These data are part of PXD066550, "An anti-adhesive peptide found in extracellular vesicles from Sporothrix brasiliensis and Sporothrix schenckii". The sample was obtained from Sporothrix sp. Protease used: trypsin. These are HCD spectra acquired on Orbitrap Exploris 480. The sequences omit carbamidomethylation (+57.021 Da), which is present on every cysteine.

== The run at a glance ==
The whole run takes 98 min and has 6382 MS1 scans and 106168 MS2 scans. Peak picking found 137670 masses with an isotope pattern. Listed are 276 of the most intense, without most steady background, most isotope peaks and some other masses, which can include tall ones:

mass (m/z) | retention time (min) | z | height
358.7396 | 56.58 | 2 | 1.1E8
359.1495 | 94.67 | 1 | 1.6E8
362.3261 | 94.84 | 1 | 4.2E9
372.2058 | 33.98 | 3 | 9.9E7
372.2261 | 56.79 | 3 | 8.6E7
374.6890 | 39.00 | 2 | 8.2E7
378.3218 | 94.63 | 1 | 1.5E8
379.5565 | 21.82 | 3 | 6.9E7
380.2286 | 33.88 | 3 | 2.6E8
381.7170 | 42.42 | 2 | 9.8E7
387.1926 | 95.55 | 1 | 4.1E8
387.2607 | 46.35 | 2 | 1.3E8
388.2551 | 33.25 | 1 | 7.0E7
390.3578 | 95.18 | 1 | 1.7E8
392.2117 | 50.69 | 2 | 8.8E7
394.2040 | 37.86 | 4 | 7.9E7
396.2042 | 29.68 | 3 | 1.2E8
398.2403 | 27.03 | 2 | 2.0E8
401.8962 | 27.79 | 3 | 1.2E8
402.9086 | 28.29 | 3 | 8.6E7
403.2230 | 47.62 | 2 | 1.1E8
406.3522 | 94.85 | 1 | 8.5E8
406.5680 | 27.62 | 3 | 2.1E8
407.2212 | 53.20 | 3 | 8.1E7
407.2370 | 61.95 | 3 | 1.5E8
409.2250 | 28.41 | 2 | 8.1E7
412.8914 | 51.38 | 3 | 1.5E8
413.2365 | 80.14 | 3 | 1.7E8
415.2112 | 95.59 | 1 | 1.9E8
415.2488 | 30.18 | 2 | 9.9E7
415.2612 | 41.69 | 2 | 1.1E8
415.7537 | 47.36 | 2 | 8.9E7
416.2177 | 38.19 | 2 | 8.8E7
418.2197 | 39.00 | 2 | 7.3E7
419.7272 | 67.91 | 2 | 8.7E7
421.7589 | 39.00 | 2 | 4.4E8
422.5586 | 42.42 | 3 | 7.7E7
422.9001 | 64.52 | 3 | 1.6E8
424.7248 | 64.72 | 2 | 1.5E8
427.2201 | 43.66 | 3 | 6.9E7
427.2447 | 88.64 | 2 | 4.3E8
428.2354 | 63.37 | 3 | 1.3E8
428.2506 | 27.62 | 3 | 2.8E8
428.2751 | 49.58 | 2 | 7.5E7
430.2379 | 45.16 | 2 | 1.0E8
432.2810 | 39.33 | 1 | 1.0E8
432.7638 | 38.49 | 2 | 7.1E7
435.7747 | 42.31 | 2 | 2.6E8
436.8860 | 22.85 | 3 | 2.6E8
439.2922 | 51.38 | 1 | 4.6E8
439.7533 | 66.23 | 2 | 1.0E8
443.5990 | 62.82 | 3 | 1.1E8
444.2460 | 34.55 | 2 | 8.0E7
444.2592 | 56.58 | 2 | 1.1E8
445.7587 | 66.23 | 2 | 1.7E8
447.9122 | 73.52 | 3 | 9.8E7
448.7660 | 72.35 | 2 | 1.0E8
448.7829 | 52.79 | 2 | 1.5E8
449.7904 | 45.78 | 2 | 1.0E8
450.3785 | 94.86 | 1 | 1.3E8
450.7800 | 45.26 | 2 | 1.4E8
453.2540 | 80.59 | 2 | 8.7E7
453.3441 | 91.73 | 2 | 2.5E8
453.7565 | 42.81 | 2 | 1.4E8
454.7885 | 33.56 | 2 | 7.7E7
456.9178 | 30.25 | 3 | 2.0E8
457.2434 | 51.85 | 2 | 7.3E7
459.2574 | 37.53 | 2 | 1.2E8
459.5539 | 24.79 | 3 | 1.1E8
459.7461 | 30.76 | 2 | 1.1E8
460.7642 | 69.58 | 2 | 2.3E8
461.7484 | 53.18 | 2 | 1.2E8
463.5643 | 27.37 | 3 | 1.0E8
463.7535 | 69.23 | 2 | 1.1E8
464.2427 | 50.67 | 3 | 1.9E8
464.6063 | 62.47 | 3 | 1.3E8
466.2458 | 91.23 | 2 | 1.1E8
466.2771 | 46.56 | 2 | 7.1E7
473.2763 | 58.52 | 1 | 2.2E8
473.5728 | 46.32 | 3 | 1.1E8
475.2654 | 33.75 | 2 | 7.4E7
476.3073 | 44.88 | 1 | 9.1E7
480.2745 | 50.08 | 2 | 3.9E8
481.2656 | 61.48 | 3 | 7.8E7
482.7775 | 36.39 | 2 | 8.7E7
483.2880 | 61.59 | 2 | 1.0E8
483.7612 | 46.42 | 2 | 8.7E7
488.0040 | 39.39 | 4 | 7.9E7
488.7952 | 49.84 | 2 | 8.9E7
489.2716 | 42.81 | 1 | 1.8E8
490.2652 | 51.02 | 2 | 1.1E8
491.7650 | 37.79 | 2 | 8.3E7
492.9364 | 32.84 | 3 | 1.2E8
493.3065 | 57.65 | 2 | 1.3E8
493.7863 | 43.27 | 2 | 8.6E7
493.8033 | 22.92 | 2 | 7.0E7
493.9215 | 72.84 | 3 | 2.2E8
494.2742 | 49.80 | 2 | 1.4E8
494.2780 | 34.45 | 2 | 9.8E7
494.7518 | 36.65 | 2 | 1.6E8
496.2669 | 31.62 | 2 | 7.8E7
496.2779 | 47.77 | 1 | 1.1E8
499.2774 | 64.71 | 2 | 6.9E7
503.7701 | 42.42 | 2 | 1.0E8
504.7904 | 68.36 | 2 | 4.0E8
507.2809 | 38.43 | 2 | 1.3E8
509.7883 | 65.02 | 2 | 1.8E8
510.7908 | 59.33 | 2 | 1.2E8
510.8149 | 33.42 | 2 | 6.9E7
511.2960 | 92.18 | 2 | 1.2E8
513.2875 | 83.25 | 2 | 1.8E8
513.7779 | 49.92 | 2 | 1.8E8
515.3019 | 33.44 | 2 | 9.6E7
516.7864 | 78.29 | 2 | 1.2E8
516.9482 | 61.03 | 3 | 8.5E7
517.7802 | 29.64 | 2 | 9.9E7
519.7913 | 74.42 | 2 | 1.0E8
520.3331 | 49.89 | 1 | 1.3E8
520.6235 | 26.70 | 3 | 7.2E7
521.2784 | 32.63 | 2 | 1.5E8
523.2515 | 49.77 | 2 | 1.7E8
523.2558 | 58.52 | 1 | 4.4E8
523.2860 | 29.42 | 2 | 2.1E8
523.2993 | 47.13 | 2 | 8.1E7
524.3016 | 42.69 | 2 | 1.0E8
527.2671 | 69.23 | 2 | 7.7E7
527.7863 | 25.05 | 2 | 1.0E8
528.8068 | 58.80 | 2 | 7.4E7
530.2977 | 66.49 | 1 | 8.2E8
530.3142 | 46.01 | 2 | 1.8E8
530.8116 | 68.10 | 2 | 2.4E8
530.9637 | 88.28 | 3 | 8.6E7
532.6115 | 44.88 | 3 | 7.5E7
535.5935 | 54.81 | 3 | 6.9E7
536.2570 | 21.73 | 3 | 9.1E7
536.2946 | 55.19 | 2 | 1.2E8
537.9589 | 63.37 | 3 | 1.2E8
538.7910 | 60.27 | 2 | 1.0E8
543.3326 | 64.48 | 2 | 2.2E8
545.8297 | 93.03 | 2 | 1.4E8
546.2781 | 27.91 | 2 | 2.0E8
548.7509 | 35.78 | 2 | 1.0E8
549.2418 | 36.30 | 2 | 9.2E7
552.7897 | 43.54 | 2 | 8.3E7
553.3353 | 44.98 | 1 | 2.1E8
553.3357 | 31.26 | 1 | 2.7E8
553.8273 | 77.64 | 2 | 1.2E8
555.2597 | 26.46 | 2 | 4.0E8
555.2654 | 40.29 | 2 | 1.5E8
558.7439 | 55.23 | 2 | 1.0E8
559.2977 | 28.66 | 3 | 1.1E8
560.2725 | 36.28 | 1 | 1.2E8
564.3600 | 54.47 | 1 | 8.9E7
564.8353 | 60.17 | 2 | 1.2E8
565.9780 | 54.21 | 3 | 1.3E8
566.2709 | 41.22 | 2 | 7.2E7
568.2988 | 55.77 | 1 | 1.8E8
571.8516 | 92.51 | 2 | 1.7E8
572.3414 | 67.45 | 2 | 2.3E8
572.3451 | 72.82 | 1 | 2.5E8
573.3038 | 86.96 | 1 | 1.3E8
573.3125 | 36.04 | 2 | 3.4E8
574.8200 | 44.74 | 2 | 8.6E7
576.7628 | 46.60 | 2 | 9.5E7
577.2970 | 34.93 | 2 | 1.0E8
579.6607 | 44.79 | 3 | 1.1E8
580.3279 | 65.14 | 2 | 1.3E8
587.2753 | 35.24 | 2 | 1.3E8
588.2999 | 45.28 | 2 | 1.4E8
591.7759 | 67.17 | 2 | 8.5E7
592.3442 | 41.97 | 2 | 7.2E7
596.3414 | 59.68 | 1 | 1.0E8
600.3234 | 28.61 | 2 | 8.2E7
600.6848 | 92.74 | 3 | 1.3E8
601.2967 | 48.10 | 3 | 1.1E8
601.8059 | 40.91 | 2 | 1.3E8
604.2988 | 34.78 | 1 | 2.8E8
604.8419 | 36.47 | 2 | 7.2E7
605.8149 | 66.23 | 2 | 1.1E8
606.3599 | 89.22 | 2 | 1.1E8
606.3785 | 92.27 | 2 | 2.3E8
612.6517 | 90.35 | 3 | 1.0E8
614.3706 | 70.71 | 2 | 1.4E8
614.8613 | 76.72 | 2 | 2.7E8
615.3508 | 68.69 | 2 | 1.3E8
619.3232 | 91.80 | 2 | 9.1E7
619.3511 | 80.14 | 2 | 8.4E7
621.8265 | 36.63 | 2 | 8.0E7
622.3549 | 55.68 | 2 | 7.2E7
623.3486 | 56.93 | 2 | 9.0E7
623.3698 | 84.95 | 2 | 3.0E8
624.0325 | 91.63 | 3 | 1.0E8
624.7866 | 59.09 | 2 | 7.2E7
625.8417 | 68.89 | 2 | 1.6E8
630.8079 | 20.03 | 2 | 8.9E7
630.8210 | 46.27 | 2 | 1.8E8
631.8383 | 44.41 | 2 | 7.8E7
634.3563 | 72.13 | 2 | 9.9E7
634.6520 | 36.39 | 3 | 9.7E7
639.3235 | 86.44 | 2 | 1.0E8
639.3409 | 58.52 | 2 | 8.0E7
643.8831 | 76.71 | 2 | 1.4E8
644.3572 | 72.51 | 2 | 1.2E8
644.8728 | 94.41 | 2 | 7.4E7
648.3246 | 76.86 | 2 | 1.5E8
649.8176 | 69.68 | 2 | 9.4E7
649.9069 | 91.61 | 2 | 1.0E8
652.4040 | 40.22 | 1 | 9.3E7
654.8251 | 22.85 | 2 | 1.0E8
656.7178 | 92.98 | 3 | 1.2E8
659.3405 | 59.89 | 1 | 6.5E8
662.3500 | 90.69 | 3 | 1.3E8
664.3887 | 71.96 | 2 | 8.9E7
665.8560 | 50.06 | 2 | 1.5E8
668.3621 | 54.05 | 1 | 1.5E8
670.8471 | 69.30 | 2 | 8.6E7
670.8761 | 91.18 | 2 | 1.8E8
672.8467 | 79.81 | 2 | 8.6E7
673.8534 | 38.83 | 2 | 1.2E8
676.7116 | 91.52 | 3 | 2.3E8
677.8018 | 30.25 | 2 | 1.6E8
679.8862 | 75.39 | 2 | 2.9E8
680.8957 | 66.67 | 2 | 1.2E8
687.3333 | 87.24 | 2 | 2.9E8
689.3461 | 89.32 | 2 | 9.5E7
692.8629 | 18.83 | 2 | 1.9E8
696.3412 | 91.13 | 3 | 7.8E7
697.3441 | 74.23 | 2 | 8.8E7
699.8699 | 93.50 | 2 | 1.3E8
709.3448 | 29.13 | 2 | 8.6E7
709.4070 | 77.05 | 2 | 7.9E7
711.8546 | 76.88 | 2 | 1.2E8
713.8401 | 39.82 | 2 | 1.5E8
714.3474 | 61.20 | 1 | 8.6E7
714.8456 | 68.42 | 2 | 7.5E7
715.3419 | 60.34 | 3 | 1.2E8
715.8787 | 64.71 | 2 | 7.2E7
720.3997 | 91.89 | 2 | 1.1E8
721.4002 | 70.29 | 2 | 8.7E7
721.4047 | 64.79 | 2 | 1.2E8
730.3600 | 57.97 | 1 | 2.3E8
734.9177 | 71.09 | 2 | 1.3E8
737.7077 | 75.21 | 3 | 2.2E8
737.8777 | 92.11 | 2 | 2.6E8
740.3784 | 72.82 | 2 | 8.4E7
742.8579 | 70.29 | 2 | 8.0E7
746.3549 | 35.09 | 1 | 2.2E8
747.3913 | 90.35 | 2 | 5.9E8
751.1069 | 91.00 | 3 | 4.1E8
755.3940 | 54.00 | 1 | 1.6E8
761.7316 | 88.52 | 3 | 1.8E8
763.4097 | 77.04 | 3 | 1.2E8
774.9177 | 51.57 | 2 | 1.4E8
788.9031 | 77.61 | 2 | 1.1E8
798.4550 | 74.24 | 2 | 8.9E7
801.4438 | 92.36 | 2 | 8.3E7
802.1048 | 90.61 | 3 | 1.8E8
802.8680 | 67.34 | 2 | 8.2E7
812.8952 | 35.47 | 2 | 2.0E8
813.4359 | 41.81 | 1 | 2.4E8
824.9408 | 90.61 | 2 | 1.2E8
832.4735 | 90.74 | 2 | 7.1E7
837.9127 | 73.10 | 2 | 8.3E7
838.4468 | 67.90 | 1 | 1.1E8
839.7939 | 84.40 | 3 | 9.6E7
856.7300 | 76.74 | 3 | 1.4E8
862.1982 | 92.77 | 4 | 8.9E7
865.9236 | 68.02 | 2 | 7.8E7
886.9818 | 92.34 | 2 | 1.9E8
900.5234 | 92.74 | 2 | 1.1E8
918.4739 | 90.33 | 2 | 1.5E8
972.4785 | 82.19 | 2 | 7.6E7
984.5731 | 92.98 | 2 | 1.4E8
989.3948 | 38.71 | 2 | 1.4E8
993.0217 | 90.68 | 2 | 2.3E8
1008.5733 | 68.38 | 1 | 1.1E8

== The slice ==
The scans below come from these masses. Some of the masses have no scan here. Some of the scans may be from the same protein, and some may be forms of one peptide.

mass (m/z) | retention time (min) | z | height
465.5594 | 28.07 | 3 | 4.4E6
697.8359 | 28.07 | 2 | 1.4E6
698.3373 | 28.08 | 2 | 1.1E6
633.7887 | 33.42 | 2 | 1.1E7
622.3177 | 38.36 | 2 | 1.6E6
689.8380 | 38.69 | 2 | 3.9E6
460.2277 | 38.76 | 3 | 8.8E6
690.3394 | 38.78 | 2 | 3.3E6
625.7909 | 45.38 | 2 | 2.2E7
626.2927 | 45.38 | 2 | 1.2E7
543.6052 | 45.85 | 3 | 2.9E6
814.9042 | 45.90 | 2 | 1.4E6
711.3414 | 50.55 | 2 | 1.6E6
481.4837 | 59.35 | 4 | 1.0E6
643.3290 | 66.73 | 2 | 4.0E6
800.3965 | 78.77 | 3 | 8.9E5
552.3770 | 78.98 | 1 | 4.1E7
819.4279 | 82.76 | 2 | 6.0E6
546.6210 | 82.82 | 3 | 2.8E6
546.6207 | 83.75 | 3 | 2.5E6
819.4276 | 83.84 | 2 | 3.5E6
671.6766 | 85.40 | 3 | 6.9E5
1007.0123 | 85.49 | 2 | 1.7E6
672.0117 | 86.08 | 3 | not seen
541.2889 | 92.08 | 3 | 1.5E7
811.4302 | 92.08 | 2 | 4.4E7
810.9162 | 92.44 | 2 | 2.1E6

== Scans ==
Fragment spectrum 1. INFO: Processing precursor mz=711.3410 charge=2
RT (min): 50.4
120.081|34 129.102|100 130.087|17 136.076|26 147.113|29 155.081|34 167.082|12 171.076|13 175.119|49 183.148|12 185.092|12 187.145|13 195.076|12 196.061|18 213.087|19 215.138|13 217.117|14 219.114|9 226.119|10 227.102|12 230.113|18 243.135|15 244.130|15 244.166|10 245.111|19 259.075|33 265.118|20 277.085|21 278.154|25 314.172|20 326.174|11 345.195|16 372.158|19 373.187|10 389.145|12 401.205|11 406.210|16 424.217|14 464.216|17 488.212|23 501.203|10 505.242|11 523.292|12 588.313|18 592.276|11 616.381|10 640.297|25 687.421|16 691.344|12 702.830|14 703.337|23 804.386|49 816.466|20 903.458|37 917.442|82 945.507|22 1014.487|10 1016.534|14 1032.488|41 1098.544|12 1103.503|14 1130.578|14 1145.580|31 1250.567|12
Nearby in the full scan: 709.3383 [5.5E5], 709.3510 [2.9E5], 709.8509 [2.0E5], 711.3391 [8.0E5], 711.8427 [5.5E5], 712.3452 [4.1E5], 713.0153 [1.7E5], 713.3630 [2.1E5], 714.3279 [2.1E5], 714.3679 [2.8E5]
Annotation:
147.113	y1 +K
278.154	y2 +M
464.216	y4 +AD
592.276	y5 +Q
691.344	y6 +V
917.442	y8 +PE
1103.503	y10 +AD
1250.567	y11 +F
505.242	b4
129.102	y1-H2O
130.087	y1-NH3
373.187	b3-NH3
488.212	b4-NH3
702.830	p-NH3^2
640.297	internal PEVQAD
120.081	imm(F)
703.337	p-NH3^2 13C
Peptide call: K(carb)FADPEVQADMK
Confidence: 0.45
Other candidates: (carb)-KFADPEVQADMK [0.45]

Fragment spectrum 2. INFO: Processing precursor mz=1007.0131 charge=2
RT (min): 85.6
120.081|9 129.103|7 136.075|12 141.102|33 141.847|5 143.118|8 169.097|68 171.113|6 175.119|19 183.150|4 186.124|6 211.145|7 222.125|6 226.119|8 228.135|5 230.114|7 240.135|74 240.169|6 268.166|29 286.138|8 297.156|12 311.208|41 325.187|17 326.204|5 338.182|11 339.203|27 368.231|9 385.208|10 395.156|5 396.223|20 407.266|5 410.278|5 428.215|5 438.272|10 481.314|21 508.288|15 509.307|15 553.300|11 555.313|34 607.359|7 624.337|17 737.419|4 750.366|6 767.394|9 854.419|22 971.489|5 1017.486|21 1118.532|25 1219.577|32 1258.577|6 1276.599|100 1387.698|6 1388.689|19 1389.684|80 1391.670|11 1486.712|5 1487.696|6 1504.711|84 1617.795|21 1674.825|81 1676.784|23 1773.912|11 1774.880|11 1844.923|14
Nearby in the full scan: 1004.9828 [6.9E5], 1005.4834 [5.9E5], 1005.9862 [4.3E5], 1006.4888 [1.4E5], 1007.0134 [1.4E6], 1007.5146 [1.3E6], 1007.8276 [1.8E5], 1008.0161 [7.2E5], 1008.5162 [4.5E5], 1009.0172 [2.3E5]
Annotation:
175.119	y1 +R
338.182	y2 +Y
508.288	y4 +GI
607.359	y5 +V
767.394	y6 +C
854.419	y7 +S
1017.486	y8 +Y
1118.532	y9 +T
1219.577	y10 +T
1276.599	y11 +G
1389.684	y12 +L
1504.711	y13 +D
1617.795	y14 +I
1674.825	y15 +G
1844.923	y17 +AV
971.489	y18^2 +P
169.097	b2 +AP
240.135	b3 +A
339.203	b4 +V
396.223	b5 +G
509.307	b6 +I
624.337	b7 +D
737.419	b8 +L
750.366	y6-NH3
1486.712	y13-H2O
222.125	b3-H2O
141.102	a2
311.208	a4
368.231	a5
481.314	a6
143.118	internal AV-CO
171.113	internal AV
228.135	internal AVG
268.166	internal PAV
286.138	internal GID
325.187	internal PAVG
385.208	internal VGID
438.272	internal PAVGI
553.300	internal PAVGID
136.075	imm(Y)
Peptide call: APAVGIDLGTTYSCVGIYR
Confidence: 0.99

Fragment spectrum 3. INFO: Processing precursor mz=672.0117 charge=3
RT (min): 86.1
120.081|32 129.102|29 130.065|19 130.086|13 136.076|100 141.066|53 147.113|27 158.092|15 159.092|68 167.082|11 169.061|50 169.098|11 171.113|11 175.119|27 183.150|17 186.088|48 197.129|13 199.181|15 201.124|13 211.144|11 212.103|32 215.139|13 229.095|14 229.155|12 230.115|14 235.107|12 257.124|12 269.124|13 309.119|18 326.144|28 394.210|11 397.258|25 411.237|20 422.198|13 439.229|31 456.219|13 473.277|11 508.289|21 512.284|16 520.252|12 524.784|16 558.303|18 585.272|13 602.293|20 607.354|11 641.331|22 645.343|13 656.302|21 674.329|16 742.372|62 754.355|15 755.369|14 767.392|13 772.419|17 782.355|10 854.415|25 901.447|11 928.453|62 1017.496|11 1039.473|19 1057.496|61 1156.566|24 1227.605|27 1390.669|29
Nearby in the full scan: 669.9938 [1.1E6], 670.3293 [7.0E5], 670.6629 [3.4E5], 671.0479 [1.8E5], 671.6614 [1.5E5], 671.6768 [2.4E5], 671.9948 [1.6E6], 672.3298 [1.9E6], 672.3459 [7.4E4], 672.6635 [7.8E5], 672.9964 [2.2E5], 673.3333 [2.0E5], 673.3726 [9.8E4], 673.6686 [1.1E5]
Annotation:
175.119	y1 +R
508.289	y4 +GIY
607.354	y5 +V
767.392	y6 +C
854.415	y7 +S
1017.496	y8 +Y
169.098	b2 +AP
158.092	y1-NH3
136.076	imm(Y)
Peptide call: APAVGIDLGTTYSCVGIYR selected as M+1
Confidence: 0.90

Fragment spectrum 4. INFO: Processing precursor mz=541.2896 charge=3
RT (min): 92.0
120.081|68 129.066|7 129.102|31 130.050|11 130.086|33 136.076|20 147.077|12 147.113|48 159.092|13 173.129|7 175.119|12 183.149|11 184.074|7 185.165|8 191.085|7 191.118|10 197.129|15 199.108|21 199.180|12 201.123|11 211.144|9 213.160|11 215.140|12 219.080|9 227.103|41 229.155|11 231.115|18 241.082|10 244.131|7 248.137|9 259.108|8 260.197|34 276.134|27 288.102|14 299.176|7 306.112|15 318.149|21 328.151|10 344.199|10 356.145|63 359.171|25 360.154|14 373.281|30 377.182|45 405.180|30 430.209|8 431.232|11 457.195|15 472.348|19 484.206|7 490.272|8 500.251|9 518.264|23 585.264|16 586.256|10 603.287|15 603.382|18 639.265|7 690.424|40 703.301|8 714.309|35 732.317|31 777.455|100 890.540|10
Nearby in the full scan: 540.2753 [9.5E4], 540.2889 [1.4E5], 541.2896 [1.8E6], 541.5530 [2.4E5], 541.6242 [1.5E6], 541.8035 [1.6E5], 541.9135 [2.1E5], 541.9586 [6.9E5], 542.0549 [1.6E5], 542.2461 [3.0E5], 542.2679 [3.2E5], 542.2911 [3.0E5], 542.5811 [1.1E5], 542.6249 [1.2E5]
Annotation:
147.113	y1 +K
260.197	y2 +I
373.281	y3 +L
472.348	y4 +V
603.382	y5 +M
690.424	y6 +S
777.455	y7 +S
890.540	y8 +I
276.134	b2 +QF
377.182	b3 +T
732.317	b6 +PEE
129.102	y1-H2O
130.086	y1-NH3
259.108	b2-NH3
359.171	b3-H2O
360.154	b3-NH3
585.264	b5-H2O
586.256	b5-NH3
714.309	b6-H2O
248.137	a2
173.129	internal IS-CO
185.165	internal VL-CO
191.085	internal SM-CO
199.108	internal TP
201.123	internal IS
213.160	internal VL
219.080	internal SM
227.103	internal PE
231.115	internal MV
288.102	internal SSM-H2O
306.112	internal SSM
318.149	internal SMV
328.151	internal TPE
344.199	internal MVL
356.145	internal PEE
405.180	internal SSMV
431.232	internal SMVL
457.195	internal TPEE
120.081	imm(F)
Peptide call: QFTPEEISSMVLIK
Confidence: 0.99

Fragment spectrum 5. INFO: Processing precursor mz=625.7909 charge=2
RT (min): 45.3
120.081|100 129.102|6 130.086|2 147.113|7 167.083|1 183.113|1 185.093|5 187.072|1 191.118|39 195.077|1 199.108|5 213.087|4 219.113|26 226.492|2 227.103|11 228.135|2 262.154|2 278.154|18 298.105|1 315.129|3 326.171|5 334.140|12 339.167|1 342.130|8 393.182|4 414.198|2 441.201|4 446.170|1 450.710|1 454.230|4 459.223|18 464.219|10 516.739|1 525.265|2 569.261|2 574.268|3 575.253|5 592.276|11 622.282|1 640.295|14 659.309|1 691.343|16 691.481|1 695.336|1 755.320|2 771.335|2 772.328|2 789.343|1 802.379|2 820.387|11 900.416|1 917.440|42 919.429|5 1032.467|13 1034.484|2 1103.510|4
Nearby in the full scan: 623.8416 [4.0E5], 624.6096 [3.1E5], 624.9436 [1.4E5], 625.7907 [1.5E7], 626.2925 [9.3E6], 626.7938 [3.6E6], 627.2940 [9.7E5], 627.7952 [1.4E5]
Annotation:
147.113	y1 +K
278.154	y2 +M
393.182	y3 +D
464.219	y4 +A
592.276	y5 +Q
691.343	y6 +V
820.387	y7 +E
917.440	y8 +P
459.223	y8^2
1032.467	y9 +D
516.739	y9^2
1103.510	y10 +A
219.113	b2 +FA
334.140	b3 +D
659.309	b6 +PEV
129.102	y1-H2O
130.086	y1-NH3
574.268	y5-H2O
575.253	y5-NH3
802.379	y7-H2O
900.416	y8-NH3
450.710	y8-NH3^2
191.118	a2
185.093	internal DP-CO
187.072	internal AD
199.108	internal PE-CO
213.087	internal DP
227.103	internal PE
228.135	internal VQ
315.129	internal QAD
326.171	internal PEV
342.130	internal DPE
414.198	internal VQAD
441.201	internal DPEV
446.170	internal QADM
454.230	internal PEVQ
525.265	internal PEVQA
640.295	internal PEVQAD
120.081	imm(F)
Peptide call: FADPEVQADMK
Confidence: 0.99

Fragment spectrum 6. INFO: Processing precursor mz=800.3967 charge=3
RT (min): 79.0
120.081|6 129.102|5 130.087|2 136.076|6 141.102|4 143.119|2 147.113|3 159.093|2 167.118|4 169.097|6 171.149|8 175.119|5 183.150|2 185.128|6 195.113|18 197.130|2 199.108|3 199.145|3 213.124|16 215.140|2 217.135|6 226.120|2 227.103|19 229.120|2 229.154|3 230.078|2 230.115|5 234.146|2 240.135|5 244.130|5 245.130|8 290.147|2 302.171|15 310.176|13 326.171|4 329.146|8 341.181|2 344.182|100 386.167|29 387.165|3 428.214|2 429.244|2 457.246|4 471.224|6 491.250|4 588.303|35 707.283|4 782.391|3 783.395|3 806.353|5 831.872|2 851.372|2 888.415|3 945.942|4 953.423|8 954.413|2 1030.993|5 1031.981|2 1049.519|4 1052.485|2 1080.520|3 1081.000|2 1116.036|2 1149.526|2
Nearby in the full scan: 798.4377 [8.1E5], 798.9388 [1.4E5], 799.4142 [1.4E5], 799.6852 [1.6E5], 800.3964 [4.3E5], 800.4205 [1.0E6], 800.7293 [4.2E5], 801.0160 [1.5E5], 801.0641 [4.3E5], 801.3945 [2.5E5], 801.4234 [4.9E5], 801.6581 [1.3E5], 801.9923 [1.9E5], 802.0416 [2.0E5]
Relative to scan 2, this peptide measures about 386.16 Da heavier. Shared peaks include that scan's b2, b3 and y1.
Annotation:
175.119	y1 +R
290.147	y2 +D
831.872	y14^2
888.415	y15^2 +L
945.942	y16^2 +D
1030.993	y18^2 +GI
1080.520	y19^2 +V
1116.036	y20^2 +A
169.097	b2 +AP
240.135	b3 +A
387.165	y3-H2O
141.102	a2
136.076	imm(Y)
Peptide call: APAVGIDLGTTYSCVGIYRDDR
Confidence: 0.90

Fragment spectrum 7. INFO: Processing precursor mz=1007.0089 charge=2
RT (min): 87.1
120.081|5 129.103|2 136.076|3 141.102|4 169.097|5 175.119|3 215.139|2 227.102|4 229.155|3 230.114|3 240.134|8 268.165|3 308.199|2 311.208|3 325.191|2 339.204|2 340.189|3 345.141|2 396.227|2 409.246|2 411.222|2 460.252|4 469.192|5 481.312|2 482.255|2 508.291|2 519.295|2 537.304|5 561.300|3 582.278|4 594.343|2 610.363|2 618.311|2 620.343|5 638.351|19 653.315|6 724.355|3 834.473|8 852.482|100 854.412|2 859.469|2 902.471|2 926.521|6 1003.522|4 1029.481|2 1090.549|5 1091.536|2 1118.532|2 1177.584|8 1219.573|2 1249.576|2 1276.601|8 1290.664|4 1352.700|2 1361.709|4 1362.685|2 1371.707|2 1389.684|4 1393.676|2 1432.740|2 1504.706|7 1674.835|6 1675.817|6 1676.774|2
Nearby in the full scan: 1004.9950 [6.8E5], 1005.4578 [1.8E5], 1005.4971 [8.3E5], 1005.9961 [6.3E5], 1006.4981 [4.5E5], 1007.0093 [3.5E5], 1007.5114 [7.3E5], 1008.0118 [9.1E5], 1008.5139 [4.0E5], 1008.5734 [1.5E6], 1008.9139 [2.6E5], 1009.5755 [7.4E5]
The same precursor as scan 2, but 2 min later. Recurring here: scan 2's y4, y7, y9, y10, y11, y12, y13 and y15.
Annotation:
175.119	y1 +R
508.291	y4 +GIY
854.412	y7 +SCV
1118.532	y9 +TY
1219.573	y10 +T
1276.601	y11 +G
1389.684	y12 +L
1504.706	y13 +D
1674.835	y15 +GI
169.097	b2 +AP
240.134	b3 +A
339.204	b4 +V
396.227	b5 +G
1675.817	b17
141.102	a2
311.208	a4
136.076	imm(Y)
Peptide call: APAVGIDLGTTYSCVGIYR
Confidence: 0.99

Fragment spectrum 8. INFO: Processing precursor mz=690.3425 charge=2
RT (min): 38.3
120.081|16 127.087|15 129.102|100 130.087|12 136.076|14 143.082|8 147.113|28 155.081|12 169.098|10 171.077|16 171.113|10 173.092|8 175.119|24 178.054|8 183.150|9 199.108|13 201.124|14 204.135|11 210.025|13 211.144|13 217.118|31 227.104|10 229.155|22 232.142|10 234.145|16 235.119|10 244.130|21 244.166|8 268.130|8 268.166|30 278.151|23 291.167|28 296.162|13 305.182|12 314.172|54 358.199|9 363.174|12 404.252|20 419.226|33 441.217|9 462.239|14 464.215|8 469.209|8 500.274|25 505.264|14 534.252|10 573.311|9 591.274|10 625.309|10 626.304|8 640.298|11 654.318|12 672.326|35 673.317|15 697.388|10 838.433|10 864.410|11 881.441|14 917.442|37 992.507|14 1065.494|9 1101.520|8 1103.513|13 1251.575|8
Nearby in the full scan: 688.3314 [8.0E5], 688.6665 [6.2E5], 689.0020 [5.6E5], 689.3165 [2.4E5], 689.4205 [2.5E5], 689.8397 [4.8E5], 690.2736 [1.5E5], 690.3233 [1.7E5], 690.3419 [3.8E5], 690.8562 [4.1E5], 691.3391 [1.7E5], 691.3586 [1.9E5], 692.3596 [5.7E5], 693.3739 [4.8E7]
Annotation:
147.113	y1 +K
278.151	y2 +M
464.215	y4 +AD
917.442	y8
1103.513	y10 +AD
462.239	b4
1101.520	b10
129.102	y1-H2O
130.087	y1-NH3
120.081	imm(F)
Peptide call: KFADPEVQADMK selected as M+1
Confidence: 0.75

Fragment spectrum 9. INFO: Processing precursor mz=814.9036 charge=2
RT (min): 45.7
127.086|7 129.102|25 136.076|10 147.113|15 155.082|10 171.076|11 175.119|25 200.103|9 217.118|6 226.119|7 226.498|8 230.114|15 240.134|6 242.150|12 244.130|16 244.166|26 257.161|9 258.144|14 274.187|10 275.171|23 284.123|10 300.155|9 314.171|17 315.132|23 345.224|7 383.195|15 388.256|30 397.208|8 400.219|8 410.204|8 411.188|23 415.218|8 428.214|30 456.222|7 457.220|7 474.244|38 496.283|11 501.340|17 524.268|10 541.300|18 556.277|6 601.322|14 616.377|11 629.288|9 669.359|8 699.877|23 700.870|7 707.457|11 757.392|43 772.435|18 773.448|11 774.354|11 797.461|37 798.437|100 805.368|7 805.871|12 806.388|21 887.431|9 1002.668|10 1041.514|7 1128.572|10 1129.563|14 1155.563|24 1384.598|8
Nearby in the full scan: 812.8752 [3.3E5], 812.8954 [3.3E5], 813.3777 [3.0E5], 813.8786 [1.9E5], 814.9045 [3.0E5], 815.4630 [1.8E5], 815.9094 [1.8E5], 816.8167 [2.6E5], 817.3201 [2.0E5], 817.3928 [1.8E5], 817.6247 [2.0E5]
Annotation:
175.119	y1 +R
474.244	y4 +QGN
774.354	y7 +AND
887.431	y8 +I
1129.563	y10 +EI
699.877	y12^2 +RI
757.392	y13^2 +D
629.288	b5
1155.563	b10
457.220	y4-NH3
556.277	y10-H2O^2
806.388	p-NH3^2
Peptide call: DDRIEIIANDQGNR
Confidence: 0.99

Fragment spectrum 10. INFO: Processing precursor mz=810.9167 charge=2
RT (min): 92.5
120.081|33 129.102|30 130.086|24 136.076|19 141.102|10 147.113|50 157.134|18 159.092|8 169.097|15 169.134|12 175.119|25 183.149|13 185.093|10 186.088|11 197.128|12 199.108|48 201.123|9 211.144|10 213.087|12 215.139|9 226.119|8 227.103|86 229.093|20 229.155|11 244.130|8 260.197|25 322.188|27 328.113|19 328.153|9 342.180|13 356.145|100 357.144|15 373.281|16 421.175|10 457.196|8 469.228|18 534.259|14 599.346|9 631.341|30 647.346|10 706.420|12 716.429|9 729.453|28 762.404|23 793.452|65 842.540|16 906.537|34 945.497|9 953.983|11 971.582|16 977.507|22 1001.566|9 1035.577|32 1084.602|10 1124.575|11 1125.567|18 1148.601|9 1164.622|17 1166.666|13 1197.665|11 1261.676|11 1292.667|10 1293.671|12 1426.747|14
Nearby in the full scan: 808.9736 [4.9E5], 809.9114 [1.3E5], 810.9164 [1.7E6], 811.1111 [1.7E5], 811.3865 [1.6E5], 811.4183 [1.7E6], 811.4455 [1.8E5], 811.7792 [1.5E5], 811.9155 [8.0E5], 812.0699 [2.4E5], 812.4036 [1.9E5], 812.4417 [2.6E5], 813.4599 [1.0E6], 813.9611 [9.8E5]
Relative to scan 4, this peptide measures about 1.03 Da lighter. Shared peaks include that scan's y1, y2 and y3.
Annotation:
147.113	y1 +K
260.197	y2 +I
373.281	y3 +L
706.420	y6 +SM(ox)V
793.452	y7 +S
906.537	y8 +I
1035.577	y9 +E
1164.622	y10 +E
1261.676	y11 +P
631.341	y11^2
129.102	y1-H2O
130.086	y1-NH3
729.453	y7-CH4SO
842.540	y8-CH4SO
971.582	y9-CH4SO
599.346	y11-CH4SO^2
328.153	internal TPE
356.145	internal PEE
421.175	internal SSM(ox)V
457.196	internal TPEE
469.228	internal PEEI
120.081	imm(F)
Peptide call: (pyro)-QFTPEEISSM(ox)VLIK
Confidence: 0.99

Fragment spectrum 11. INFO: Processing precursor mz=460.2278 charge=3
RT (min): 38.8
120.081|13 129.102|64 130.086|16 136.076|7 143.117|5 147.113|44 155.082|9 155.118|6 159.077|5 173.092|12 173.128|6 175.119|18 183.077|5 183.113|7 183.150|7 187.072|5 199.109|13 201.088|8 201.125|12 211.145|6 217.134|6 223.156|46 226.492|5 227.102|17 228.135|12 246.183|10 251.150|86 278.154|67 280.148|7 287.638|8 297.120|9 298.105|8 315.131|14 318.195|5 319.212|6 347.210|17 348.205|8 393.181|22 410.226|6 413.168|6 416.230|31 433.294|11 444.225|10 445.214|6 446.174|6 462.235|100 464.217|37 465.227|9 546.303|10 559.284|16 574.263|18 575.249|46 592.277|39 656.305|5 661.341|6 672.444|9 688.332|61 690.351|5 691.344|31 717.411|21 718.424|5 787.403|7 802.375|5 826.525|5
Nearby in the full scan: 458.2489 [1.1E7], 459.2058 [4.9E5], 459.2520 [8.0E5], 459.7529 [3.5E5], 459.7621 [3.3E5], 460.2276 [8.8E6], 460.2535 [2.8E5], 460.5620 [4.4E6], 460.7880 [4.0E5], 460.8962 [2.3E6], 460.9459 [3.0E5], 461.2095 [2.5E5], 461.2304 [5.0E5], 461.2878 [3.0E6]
Relative to scan 5, this peptide measures about 128.09 Da heavier. The peaks in common include scan 5's y1, y2, y3, y4, y5 and y6. Moved by the same mass: scan 5's b2 to 347.210 (b3 here), b3 to 462.235 (b4 here), b6 to 787.403 (b7 here).
Annotation:
147.113	y1 +K
278.154	y2 +M
393.181	y3 +D
464.217	y4 +A
592.277	y5 +Q
691.344	y6 +V
347.210	b3 +KFA
462.235	b4 +D
559.284	b5 +P
280.148	b5^2
688.332	b6 +E
787.403	b7 +V
129.102	y1-H2O
130.086	y1-NH3
574.263	y5-H2O
575.249	y5-NH3
287.638	y5-H2O^2
802.375	y7-H2O
444.225	b4-H2O
319.212	a3
159.077	internal AD-CO
187.072	internal AD
199.109	internal PE-CO
227.102	internal PE
228.135	internal VQ
315.131	internal QAD
413.168	internal ADPE
446.174	internal QADM
120.081	imm(F)
Peptide call: KFADPEVQADMK
Confidence: 0.99

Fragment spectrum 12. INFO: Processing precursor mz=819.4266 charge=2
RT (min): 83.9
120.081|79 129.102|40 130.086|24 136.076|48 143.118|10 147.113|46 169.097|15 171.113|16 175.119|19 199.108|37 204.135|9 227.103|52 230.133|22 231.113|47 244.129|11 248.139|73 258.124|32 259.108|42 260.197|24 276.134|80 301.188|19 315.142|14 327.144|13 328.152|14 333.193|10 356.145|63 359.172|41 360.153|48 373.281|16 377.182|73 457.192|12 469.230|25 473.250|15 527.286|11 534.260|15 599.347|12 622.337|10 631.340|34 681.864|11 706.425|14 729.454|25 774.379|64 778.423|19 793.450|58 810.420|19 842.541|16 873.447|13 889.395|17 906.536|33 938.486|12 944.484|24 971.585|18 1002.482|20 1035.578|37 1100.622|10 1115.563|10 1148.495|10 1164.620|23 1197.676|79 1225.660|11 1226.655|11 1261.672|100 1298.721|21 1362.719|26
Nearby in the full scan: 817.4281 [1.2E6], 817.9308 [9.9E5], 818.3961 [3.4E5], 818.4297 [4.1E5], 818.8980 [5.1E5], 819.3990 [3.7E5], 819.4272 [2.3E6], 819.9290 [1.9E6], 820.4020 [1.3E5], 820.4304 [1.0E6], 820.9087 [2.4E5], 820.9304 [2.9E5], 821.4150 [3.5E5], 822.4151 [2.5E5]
Relative to scan 4, the neutral mass is about 15.99 Da heavier. Shared peaks include scan 4's b2, b3, y1, y2 and y3. Shifted by that mass: that scan's y6 to 706.425, y7 to 793.450, y8 to 906.536.
Annotation:
147.113	y1 +K
260.197	y2 +I
373.281	y3 +L
706.425	y6 +SM(ox)V
793.450	y7 +S
906.536	y8 +I
1035.578	y9 +E
1164.620	y10 +E
1261.672	y11 +P
631.340	y11^2
1362.719	y12 +T
681.864	y12^2
276.134	b2 +QF
377.182	b3 +T
129.102	y1-H2O
130.086	y1-NH3
729.454	y7-CH4SO
842.541	y8-CH4SO
971.585	y9-CH4SO
1100.622	y10-CH4SO
1197.676	y11-CH4SO
622.337	y11-H2O^2
1298.721	y12-CH4SO
258.124	b2-H2O
259.108	b2-NH3
359.172	b3-H2O
360.153	b3-NH3
1148.495	b10-H2O
248.139	a2
810.420	p-H2O^2
171.113	internal TP-CO
199.108	internal TP
227.103	internal PE
328.152	internal TPE
356.145	internal PEE
457.192	internal TPEE
469.230	internal PEEI
120.081	imm(F)
Peptide call: QFTPEEISSM(ox)VLIK
Confidence: 0.99

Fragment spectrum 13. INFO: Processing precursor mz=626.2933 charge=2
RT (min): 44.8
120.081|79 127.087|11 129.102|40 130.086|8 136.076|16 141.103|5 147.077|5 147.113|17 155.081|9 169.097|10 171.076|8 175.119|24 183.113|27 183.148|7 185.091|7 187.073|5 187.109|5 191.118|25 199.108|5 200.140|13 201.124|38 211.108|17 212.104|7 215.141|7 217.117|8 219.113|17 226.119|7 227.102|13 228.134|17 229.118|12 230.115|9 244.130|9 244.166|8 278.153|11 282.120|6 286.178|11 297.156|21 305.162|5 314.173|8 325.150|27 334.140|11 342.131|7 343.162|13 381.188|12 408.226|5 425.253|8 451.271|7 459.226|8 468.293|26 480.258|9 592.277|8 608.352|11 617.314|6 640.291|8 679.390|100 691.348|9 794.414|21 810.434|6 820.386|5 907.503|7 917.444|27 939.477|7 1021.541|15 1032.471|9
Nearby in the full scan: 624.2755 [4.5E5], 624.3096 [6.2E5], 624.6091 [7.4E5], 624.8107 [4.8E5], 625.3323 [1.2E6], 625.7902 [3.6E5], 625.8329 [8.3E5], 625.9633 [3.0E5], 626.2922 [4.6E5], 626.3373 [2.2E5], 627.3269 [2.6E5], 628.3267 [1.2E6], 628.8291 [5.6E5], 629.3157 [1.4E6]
Annotation:
147.113	y1 +K
278.153	y2 +M
592.277	y5 +QAD
691.348	y6 +V
820.386	y7 +E
917.444	y8 +P
459.226	y8^2
1032.471	y9 +D
219.113	b2 +FA
334.140	b3 +D
129.102	y1-H2O
130.086	y1-NH3
191.118	a2
342.131	internal DPE
640.291	internal PEVQAD
120.081	imm(F)
Peptide call: FADPEVQADMK selected as M+1
Confidence: 0.99

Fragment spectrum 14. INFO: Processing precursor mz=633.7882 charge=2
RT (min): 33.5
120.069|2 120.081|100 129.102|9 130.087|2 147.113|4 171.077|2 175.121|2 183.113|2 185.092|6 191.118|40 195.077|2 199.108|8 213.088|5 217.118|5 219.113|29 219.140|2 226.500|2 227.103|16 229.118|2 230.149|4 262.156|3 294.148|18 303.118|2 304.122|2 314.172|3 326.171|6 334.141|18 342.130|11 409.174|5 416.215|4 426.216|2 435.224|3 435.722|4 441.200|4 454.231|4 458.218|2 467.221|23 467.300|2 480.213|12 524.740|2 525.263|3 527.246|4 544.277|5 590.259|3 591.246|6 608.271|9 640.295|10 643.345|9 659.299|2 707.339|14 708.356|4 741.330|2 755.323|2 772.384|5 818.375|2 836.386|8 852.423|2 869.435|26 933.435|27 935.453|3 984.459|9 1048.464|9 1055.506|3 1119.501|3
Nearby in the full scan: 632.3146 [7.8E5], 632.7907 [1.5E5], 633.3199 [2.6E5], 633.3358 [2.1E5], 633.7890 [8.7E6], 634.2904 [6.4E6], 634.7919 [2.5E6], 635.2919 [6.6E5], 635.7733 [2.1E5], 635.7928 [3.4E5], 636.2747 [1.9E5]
Relative to scan 5, this peptide measures about 15.99 Da heavier. Shared peaks include that scan's b2, b3, b6 and y1. Moved by the same mass: scan 5's y2 to 294.148, y3 to 409.174, y4 to 480.213, y5 to 608.271, y6 to 707.339.
Annotation:
147.113	y1 +K
294.148	y2 +M(ox)
409.174	y3 +D
480.213	y4 +A
608.271	y5 +Q
707.339	y6 +V
836.386	y7 +E
933.435	y8 +P
467.221	y8^2
1048.464	y9 +D
524.740	y9^2
1119.501	y10 +A
219.113	b2 +FA
334.141	b3 +D
659.299	b6 +PEV
129.102	y1-H2O
130.087	y1-NH3
230.149	y2-CH4SO
416.215	y4-CH4SO
590.259	y5-H2O
591.246	y5-NH3
643.345	y6-CH4SO
772.384	y7-CH4SO
818.375	y7-H2O
869.435	y8-CH4SO
435.224	y8-CH4SO^2
458.218	y8-H2O^2
984.459	y9-CH4SO
1055.506	y10-CH4SO
191.118	a2
185.092	internal DP-CO
199.108	internal PE-CO
213.088	internal DP
227.103	internal PE
229.118	internal EV
326.171	internal PEV
342.130	internal DPE
441.200	internal DPEV
454.231	internal PEVQ
640.295	internal PEVQAD
120.081	imm(F)
435.722	y8-CH4SO^2 13C
Peptide call: FADPEVQADM(ox)K
Confidence: 0.99

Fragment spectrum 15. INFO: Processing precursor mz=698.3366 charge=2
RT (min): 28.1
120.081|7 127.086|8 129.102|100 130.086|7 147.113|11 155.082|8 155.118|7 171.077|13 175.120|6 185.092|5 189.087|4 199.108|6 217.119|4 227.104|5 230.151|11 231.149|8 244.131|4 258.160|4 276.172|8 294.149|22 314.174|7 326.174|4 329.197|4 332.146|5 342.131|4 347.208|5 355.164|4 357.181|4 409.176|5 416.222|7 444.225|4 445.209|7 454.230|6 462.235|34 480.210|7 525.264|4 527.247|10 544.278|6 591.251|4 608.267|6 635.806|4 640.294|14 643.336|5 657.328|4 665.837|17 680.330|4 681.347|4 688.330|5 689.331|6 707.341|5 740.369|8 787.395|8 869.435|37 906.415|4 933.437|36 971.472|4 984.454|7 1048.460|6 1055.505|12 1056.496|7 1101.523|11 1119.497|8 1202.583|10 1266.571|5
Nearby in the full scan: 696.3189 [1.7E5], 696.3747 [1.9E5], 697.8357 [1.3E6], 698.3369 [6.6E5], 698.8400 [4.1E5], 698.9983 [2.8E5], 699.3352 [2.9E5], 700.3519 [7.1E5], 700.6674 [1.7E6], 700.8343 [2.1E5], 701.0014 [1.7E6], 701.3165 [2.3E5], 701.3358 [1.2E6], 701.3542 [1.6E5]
Annotation:
147.113	y1 +K
294.149	y2 +M(ox)
409.176	y3 +D
480.210	y4 +A
608.267	y5 +Q
707.341	y6 +V
933.437	y8 +PE
1048.460	y9 +D
1119.497	y10 +A
1266.571	y11 +F
276.172	b2 +KF
347.208	b3 +A
462.235	b4 +D
688.330	b6 +PE
787.395	b7 +V
1101.523	b10 +QAD
129.102	y1-H2O
130.086	y1-NH3
230.151	y2-CH4SO
591.251	y5-NH3
869.435	y8-CH4SO
1055.505	y10-CH4SO
258.160	b2-H2O
329.197	b3-H2O
444.225	b4-H2O
445.209	b4-NH3
665.837	p-CH4SO^2
326.174	internal PEV
342.131	internal DPE
454.230	internal PEVQ
525.264	internal PEVQA
640.294	internal PEVQAD
120.081	imm(F)
689.331	b6 13C
Peptide call: KFADPEVQADM(ox)K selected as M+1
Confidence: 0.99

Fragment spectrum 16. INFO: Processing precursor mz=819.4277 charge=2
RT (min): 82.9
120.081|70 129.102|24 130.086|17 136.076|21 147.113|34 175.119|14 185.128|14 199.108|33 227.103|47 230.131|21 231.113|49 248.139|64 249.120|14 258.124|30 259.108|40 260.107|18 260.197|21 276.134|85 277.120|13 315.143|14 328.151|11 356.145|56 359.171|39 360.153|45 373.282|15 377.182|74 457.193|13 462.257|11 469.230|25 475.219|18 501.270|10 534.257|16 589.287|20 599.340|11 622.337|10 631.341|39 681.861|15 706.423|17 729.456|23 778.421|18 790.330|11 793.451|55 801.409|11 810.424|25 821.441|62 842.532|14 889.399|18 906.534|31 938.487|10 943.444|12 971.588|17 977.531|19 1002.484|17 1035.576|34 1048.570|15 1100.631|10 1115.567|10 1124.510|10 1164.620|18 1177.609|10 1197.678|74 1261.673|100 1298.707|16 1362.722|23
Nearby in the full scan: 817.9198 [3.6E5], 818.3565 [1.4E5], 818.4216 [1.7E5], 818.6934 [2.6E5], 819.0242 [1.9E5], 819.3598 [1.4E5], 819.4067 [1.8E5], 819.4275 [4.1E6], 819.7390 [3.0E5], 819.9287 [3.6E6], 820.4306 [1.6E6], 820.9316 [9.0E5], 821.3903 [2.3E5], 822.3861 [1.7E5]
The same precursor as scan 12. Shared peaks include that scan's y7, y8, y9, y10, y11, y11^2, y12 and y12^2.
Annotation:
147.113	y1 +K
260.197	y2 +I
373.282	y3 +L
706.423	y6 +SM(ox)V
793.451	y7 +S
906.534	y8 +I
1035.576	y9 +E
1164.620	y10 +E
1261.673	y11 +P
631.341	y11^2
1362.722	y12 +T
681.861	y12^2
276.134	b2 +QF
377.182	b3 +T
129.102	y1-H2O
130.086	y1-NH3
729.456	y7-CH4SO
842.532	y8-CH4SO
1197.678	y11-CH4SO
599.340	y11-CH4SO^2
622.337	y11-H2O^2
258.124	b2-H2O
259.108	b2-NH3
359.171	b3-H2O
360.153	b3-NH3
248.139	a2
810.424	p-H2O^2
199.108	internal TP
227.103	internal PE
328.151	internal TPE
356.145	internal PEE
457.193	internal TPEE
469.230	internal PEEI
475.219	internal FTPE
120.081	imm(F)
Peptide call: QFTPEEISSM(ox)VLIK
Confidence: 0.99

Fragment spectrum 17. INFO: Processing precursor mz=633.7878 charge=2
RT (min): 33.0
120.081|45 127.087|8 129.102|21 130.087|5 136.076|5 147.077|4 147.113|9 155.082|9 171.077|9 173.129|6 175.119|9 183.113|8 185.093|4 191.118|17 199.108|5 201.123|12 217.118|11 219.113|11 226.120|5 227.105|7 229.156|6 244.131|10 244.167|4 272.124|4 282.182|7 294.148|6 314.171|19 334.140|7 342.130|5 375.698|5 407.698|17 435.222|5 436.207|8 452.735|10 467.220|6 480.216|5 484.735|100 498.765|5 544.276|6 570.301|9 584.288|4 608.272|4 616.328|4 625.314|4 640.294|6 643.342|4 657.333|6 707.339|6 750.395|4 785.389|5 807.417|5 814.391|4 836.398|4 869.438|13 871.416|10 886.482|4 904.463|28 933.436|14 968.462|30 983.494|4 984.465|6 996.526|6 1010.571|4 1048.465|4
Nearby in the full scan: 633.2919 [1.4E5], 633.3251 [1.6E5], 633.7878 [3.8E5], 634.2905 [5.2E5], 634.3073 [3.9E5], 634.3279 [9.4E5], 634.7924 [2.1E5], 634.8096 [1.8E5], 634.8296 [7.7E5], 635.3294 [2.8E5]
The same precursor as scan 14. The peaks in common include scan 14's y1, y2, y4, y5, y6, y8, y8^2 and y9.
Annotation:
147.113	y1 +K
294.148	y2 +M(ox)
480.216	y4 +AD
608.272	y5 +Q
707.339	y6 +V
933.436	y8 +PE
467.220	y8^2
1048.465	y9 +D
219.113	b2 +FA
334.140	b3 +D
129.102	y1-H2O
130.087	y1-NH3
544.276	y5-CH4SO
643.342	y6-CH4SO
869.438	y8-CH4SO
435.222	y8-CH4SO^2
984.465	y9-CH4SO
191.118	a2
342.130	internal DPE
640.294	internal PEVQAD
120.081	imm(F)
Peptide call: FADPEVQADM(ox)K
Confidence: 0.99

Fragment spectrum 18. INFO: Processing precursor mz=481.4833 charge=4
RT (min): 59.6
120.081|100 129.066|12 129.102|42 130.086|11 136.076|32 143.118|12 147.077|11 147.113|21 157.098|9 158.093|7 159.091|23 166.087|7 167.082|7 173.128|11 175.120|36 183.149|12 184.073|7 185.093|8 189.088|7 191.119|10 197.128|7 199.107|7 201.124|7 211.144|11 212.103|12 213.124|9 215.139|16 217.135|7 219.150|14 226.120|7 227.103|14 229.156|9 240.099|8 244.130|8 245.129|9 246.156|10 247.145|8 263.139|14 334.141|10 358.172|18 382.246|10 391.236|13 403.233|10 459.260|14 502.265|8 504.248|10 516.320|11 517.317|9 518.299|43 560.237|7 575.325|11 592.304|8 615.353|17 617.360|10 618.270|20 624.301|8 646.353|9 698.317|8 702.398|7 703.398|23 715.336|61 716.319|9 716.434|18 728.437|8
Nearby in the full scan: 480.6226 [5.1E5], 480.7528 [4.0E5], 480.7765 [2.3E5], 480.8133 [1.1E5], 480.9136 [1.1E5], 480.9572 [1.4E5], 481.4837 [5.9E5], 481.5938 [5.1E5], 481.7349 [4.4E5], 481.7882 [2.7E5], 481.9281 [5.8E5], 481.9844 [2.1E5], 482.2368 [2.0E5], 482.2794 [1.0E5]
Annotation:
147.113	y1 +K
391.236	y3 +PF
334.141	b3 +FAD
560.237	b5 +PE
129.102	y1-H2O
130.086	y1-NH3
624.301	y10-NH3^2
191.119	a2
120.081	imm(F)
Peptide call: FADPEVQADM(ox)KHFPFK
Confidence: 0.35

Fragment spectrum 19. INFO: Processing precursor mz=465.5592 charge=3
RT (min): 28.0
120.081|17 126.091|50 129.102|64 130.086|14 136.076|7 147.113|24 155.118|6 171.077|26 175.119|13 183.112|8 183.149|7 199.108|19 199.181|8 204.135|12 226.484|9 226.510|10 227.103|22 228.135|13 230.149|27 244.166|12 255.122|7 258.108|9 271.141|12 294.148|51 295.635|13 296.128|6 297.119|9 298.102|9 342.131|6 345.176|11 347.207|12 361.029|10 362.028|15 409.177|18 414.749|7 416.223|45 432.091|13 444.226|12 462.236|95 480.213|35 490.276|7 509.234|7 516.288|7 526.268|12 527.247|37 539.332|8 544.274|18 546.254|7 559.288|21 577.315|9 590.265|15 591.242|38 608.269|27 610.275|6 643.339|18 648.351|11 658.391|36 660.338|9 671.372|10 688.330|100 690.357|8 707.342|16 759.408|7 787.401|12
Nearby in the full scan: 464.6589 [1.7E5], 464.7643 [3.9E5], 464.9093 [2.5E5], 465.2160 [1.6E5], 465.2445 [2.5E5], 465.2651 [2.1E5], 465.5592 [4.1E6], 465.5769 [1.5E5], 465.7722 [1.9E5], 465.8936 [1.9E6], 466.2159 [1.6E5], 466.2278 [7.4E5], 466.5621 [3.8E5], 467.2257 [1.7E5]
Against scan 11, this peptide measures about 15.99 Da heavier. Recurring here: scan 11's b3, b4, b5, b6, b7 and y1. Shifted by that mass: scan 11's y2 to 294.148, y3 to 409.177, y4 to 480.213, y5 to 608.269, y6 to 707.342.
Annotation:
147.113	y1 +K
294.148	y2 +M(ox)
409.177	y3 +D
480.213	y4 +A
608.269	y5 +Q
707.342	y6 +V
347.207	b3 +KFA
462.236	b4 +D
559.288	b5 +P
688.330	b6 +E
787.401	b7 +V
129.102	y1-H2O
130.086	y1-NH3
230.149	y2-CH4SO
345.176	y3-CH4SO
544.274	y5-CH4SO
590.265	y5-H2O
591.242	y5-NH3
295.635	y5-H2O^2
296.128	y5-NH3^2
643.339	y6-CH4SO
444.226	b4-H2O
271.141	b5-H2O^2
660.338	a6
759.408	a7
199.108	internal PE-CO
227.103	internal PE
228.135	internal VQ
342.131	internal DPE
120.081	imm(F)
Peptide call: KFADPEVQADM(ox)K
Confidence: 0.99

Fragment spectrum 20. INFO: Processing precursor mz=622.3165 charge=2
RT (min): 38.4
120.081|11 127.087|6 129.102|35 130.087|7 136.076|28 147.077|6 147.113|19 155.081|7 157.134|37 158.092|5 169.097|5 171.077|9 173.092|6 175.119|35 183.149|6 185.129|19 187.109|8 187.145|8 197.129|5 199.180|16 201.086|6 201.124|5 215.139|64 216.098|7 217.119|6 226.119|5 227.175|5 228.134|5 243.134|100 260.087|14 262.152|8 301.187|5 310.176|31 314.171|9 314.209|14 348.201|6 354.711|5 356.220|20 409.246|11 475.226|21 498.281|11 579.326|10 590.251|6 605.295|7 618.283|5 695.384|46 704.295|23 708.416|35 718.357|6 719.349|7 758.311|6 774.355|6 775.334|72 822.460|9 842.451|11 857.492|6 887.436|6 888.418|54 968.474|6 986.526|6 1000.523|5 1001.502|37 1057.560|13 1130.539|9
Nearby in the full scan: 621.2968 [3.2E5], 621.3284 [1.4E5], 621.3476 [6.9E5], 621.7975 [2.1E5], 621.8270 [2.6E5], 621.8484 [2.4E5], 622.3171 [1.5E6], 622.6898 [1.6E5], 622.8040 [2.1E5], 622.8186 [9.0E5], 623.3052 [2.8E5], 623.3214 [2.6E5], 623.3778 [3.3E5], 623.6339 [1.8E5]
Annotation:
175.119	y1 +R
475.226	y4 +QGN(deam)
590.251	y5 +D
704.295	y6 +N
775.334	y7 +A
888.418	y8 +I
1001.502	y9 +I
1130.539	y10 +E
243.134	b2 +IE
356.220	b3 +I
158.092	y1-NH3
758.311	y7-NH3
215.139	a2
157.134	internal IA-CO
185.129	internal IA
199.180	internal II-CO
227.175	internal II
Peptide call: IEIIANDQGN(deam)R
Confidence: 0.80
Other candidates: IEIIANDQ(deam)GNR [0.15]

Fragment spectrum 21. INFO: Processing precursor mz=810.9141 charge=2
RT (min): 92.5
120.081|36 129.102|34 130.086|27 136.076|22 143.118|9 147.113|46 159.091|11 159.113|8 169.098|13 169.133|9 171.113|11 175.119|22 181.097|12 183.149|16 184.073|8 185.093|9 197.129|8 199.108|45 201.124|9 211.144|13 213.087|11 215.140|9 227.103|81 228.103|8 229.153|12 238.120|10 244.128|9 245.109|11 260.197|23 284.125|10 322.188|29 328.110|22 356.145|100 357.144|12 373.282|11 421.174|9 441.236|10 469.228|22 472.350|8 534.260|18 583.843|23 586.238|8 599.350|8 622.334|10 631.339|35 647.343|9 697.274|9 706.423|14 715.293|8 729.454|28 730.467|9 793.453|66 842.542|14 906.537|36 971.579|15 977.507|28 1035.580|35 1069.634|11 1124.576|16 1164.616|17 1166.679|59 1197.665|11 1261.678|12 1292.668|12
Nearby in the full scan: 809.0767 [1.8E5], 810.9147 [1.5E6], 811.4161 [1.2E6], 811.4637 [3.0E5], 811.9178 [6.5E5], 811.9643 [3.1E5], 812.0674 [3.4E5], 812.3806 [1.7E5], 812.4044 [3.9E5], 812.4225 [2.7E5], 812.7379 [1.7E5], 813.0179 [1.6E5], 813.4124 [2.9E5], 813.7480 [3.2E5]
The same precursor as scan 10 and at about the same time. The peaks in common include that scan's y3, y6, y7, y8, y9, y10, y11 and y11^2.
Annotation:
147.113	y1 +K
260.197	y2 +I
373.282	y3 +L
472.350	y4 +V
706.423	y6 +SM(ox)
793.453	y7 +S
906.537	y8 +I
1035.580	y9 +E
1164.616	y10 +E
1261.678	y11 +P
631.339	y11^2
715.293	b6
129.102	y1-H2O
130.086	y1-NH3
729.454	y7-CH4SO
842.542	y8-CH4SO
971.579	y9-CH4SO
622.334	y11-H2O^2
697.274	b6-H2O
356.145	internal PEE
421.174	internal SSM(ox)V
469.228	internal PEEI
120.081	imm(F)
Peptide call: (pyro)-QFTPEEISSM(ox)VLIK
Confidence: 0.99

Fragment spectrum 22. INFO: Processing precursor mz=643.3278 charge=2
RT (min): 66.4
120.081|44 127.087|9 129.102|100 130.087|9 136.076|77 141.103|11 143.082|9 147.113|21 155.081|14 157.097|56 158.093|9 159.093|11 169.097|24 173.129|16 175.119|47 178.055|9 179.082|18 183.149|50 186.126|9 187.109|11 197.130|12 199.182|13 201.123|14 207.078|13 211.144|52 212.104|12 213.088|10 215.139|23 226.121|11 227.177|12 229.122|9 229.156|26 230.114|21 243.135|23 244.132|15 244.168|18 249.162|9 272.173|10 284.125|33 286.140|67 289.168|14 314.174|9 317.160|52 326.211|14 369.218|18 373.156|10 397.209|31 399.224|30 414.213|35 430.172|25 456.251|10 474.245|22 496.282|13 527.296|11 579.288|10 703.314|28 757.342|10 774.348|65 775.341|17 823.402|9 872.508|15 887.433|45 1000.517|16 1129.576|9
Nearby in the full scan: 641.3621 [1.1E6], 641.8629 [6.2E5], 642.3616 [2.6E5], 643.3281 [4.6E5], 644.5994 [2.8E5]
Compared with scan 9, this peptide measures about 343.15 Da lighter. Shared peaks include scan 9's y1, y4, y7 and y8. Moved by the same mass: scan 9's b5 to 286.140 (b2 here).
Annotation:
175.119	y1 +R
474.245	y4 +QGN
703.314	y6 +ND
774.348	y7 +A
887.433	y8 +I
1000.517	y9 +I
157.097	b1 +(carb)-I
286.140	b2 +E
399.224	b3 +I
158.093	y1-NH3
129.102	a1
Peptide call: (carb)-IEIIANDQGNR
Confidence: 0.85

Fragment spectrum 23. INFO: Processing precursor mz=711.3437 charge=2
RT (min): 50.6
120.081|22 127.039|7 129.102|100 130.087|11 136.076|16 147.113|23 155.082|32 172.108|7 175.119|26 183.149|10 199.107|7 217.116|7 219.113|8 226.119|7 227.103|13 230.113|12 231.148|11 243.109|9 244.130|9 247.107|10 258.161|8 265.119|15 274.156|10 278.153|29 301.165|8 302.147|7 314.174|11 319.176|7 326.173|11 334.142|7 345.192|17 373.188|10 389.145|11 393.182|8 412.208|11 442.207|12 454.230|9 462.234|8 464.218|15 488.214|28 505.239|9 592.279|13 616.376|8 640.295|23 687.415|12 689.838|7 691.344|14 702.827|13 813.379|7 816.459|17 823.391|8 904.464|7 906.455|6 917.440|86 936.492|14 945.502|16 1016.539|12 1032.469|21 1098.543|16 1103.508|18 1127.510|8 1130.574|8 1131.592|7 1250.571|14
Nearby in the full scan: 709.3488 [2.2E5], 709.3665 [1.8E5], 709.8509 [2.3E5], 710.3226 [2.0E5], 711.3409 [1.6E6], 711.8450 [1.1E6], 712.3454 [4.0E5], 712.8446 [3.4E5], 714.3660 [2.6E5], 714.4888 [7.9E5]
Against scan 11, this peptide measures about 43.01 Da heavier. The peaks in common include scan 11's y1, y2, y3, y4, y5 and y6. Moved by the same mass: scan 11's b4 to 505.239.
Annotation:
147.113	y1 +K
278.153	y2 +M
393.182	y3 +D
464.218	y4 +A
592.279	y5 +Q
691.344	y6 +V
917.440	y8 +PE
1032.469	y9 +D
1103.508	y10 +A
1250.571	y11 +F
172.108	b1 +(carb)-K
319.176	b2 +F
505.239	b4 +AD
129.102	y1-H2O
130.087	y1-NH3
301.165	b2-H2O
302.147	b2-NH3
373.188	b3-NH3
488.214	b4-NH3
813.379	b7-NH3
1127.510	b10-NH3
702.827	p-NH3^2
326.173	internal PEV
334.142	internal FAD
454.230	internal PEVQ
640.295	internal PEVQAD
120.081	imm(F)
Peptide call: (carb)-KFADPEVQADMK
Confidence: 0.90

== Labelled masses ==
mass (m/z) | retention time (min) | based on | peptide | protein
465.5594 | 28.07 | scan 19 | KFADPEVQADM(ox)K | a variant or close relative of SSA2
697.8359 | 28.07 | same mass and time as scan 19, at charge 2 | KFADPEVQADM(ox)K | a variant or close relative of SSA2
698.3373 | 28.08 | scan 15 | KFADPEVQADM(ox)K selected as M+1 | a variant or close relative of SSA2
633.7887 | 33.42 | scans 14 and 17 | FADPEVQADM(ox)K | a variant or close relative of SSA2
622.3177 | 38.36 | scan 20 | IEIIANDQGN(deam)R (site uncertain) | SSA2
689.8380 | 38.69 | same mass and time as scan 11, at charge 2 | KFADPEVQADMK | a variant or close relative of SSA2
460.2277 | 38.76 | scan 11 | KFADPEVQADMK | a variant or close relative of SSA2
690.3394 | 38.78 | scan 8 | KFADPEVQADMK selected as M+1 (uncertain) | a variant or close relative of SSA2, if the peptide is right
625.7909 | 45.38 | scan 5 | FADPEVQADMK | a variant or close relative of SSA2
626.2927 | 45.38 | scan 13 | FADPEVQADMK selected as M+1 | a variant or close relative of SSA2
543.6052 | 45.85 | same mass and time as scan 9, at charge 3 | DDRIEIIANDQGNR | SSA2
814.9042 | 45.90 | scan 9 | DDRIEIIANDQGNR | SSA2
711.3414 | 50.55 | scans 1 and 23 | (carb)-KFADPEVQADMK | a variant or close relative of SSA2
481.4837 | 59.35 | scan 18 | FADPEVQADM(ox)KHFPFK (only a guess) | a variant or close relative of SSA2, if the peptide is right
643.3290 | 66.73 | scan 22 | (carb)-IEIIANDQGNR | SSA2
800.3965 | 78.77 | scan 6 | APAVGIDLGTTYSCVGIYRDDR | SSA2
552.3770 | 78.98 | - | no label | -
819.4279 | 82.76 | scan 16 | QFTPEEISSM(ox)VLIK | SSA2
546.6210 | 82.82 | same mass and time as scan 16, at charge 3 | QFTPEEISSM(ox)VLIK | SSA2
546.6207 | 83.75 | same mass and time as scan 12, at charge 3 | QFTPEEISSM(ox)VLIK | SSA2
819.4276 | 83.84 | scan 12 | QFTPEEISSM(ox)VLIK | SSA2
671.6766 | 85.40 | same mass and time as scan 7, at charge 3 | APAVGIDLGTTYSCVGIYR | SSA2
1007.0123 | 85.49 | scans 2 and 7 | APAVGIDLGTTYSCVGIYR | SSA2
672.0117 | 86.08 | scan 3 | APAVGIDLGTTYSCVGIYR selected as M+1 | SSA2
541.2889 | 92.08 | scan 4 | QFTPEEISSMVLIK | SSA2
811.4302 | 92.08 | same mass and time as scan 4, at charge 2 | QFTPEEISSMVLIK | SSA2
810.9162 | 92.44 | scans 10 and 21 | (pyro)-QFTPEEISSM(ox)VLIK | SSA2

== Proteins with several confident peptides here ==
- Scans 1, 2, 3, 4, 5, 6, 7, 9, 10, 11, 12, 13, 14, 15, 16, 17, 19, 20, 21, 22 and 23: 7 peptides of Hsp70 chaperone (SSA2, A0ABP0D5A6, Sporothrix epigloea) or of its close relatives. Scans 8 and 18 may belong here too.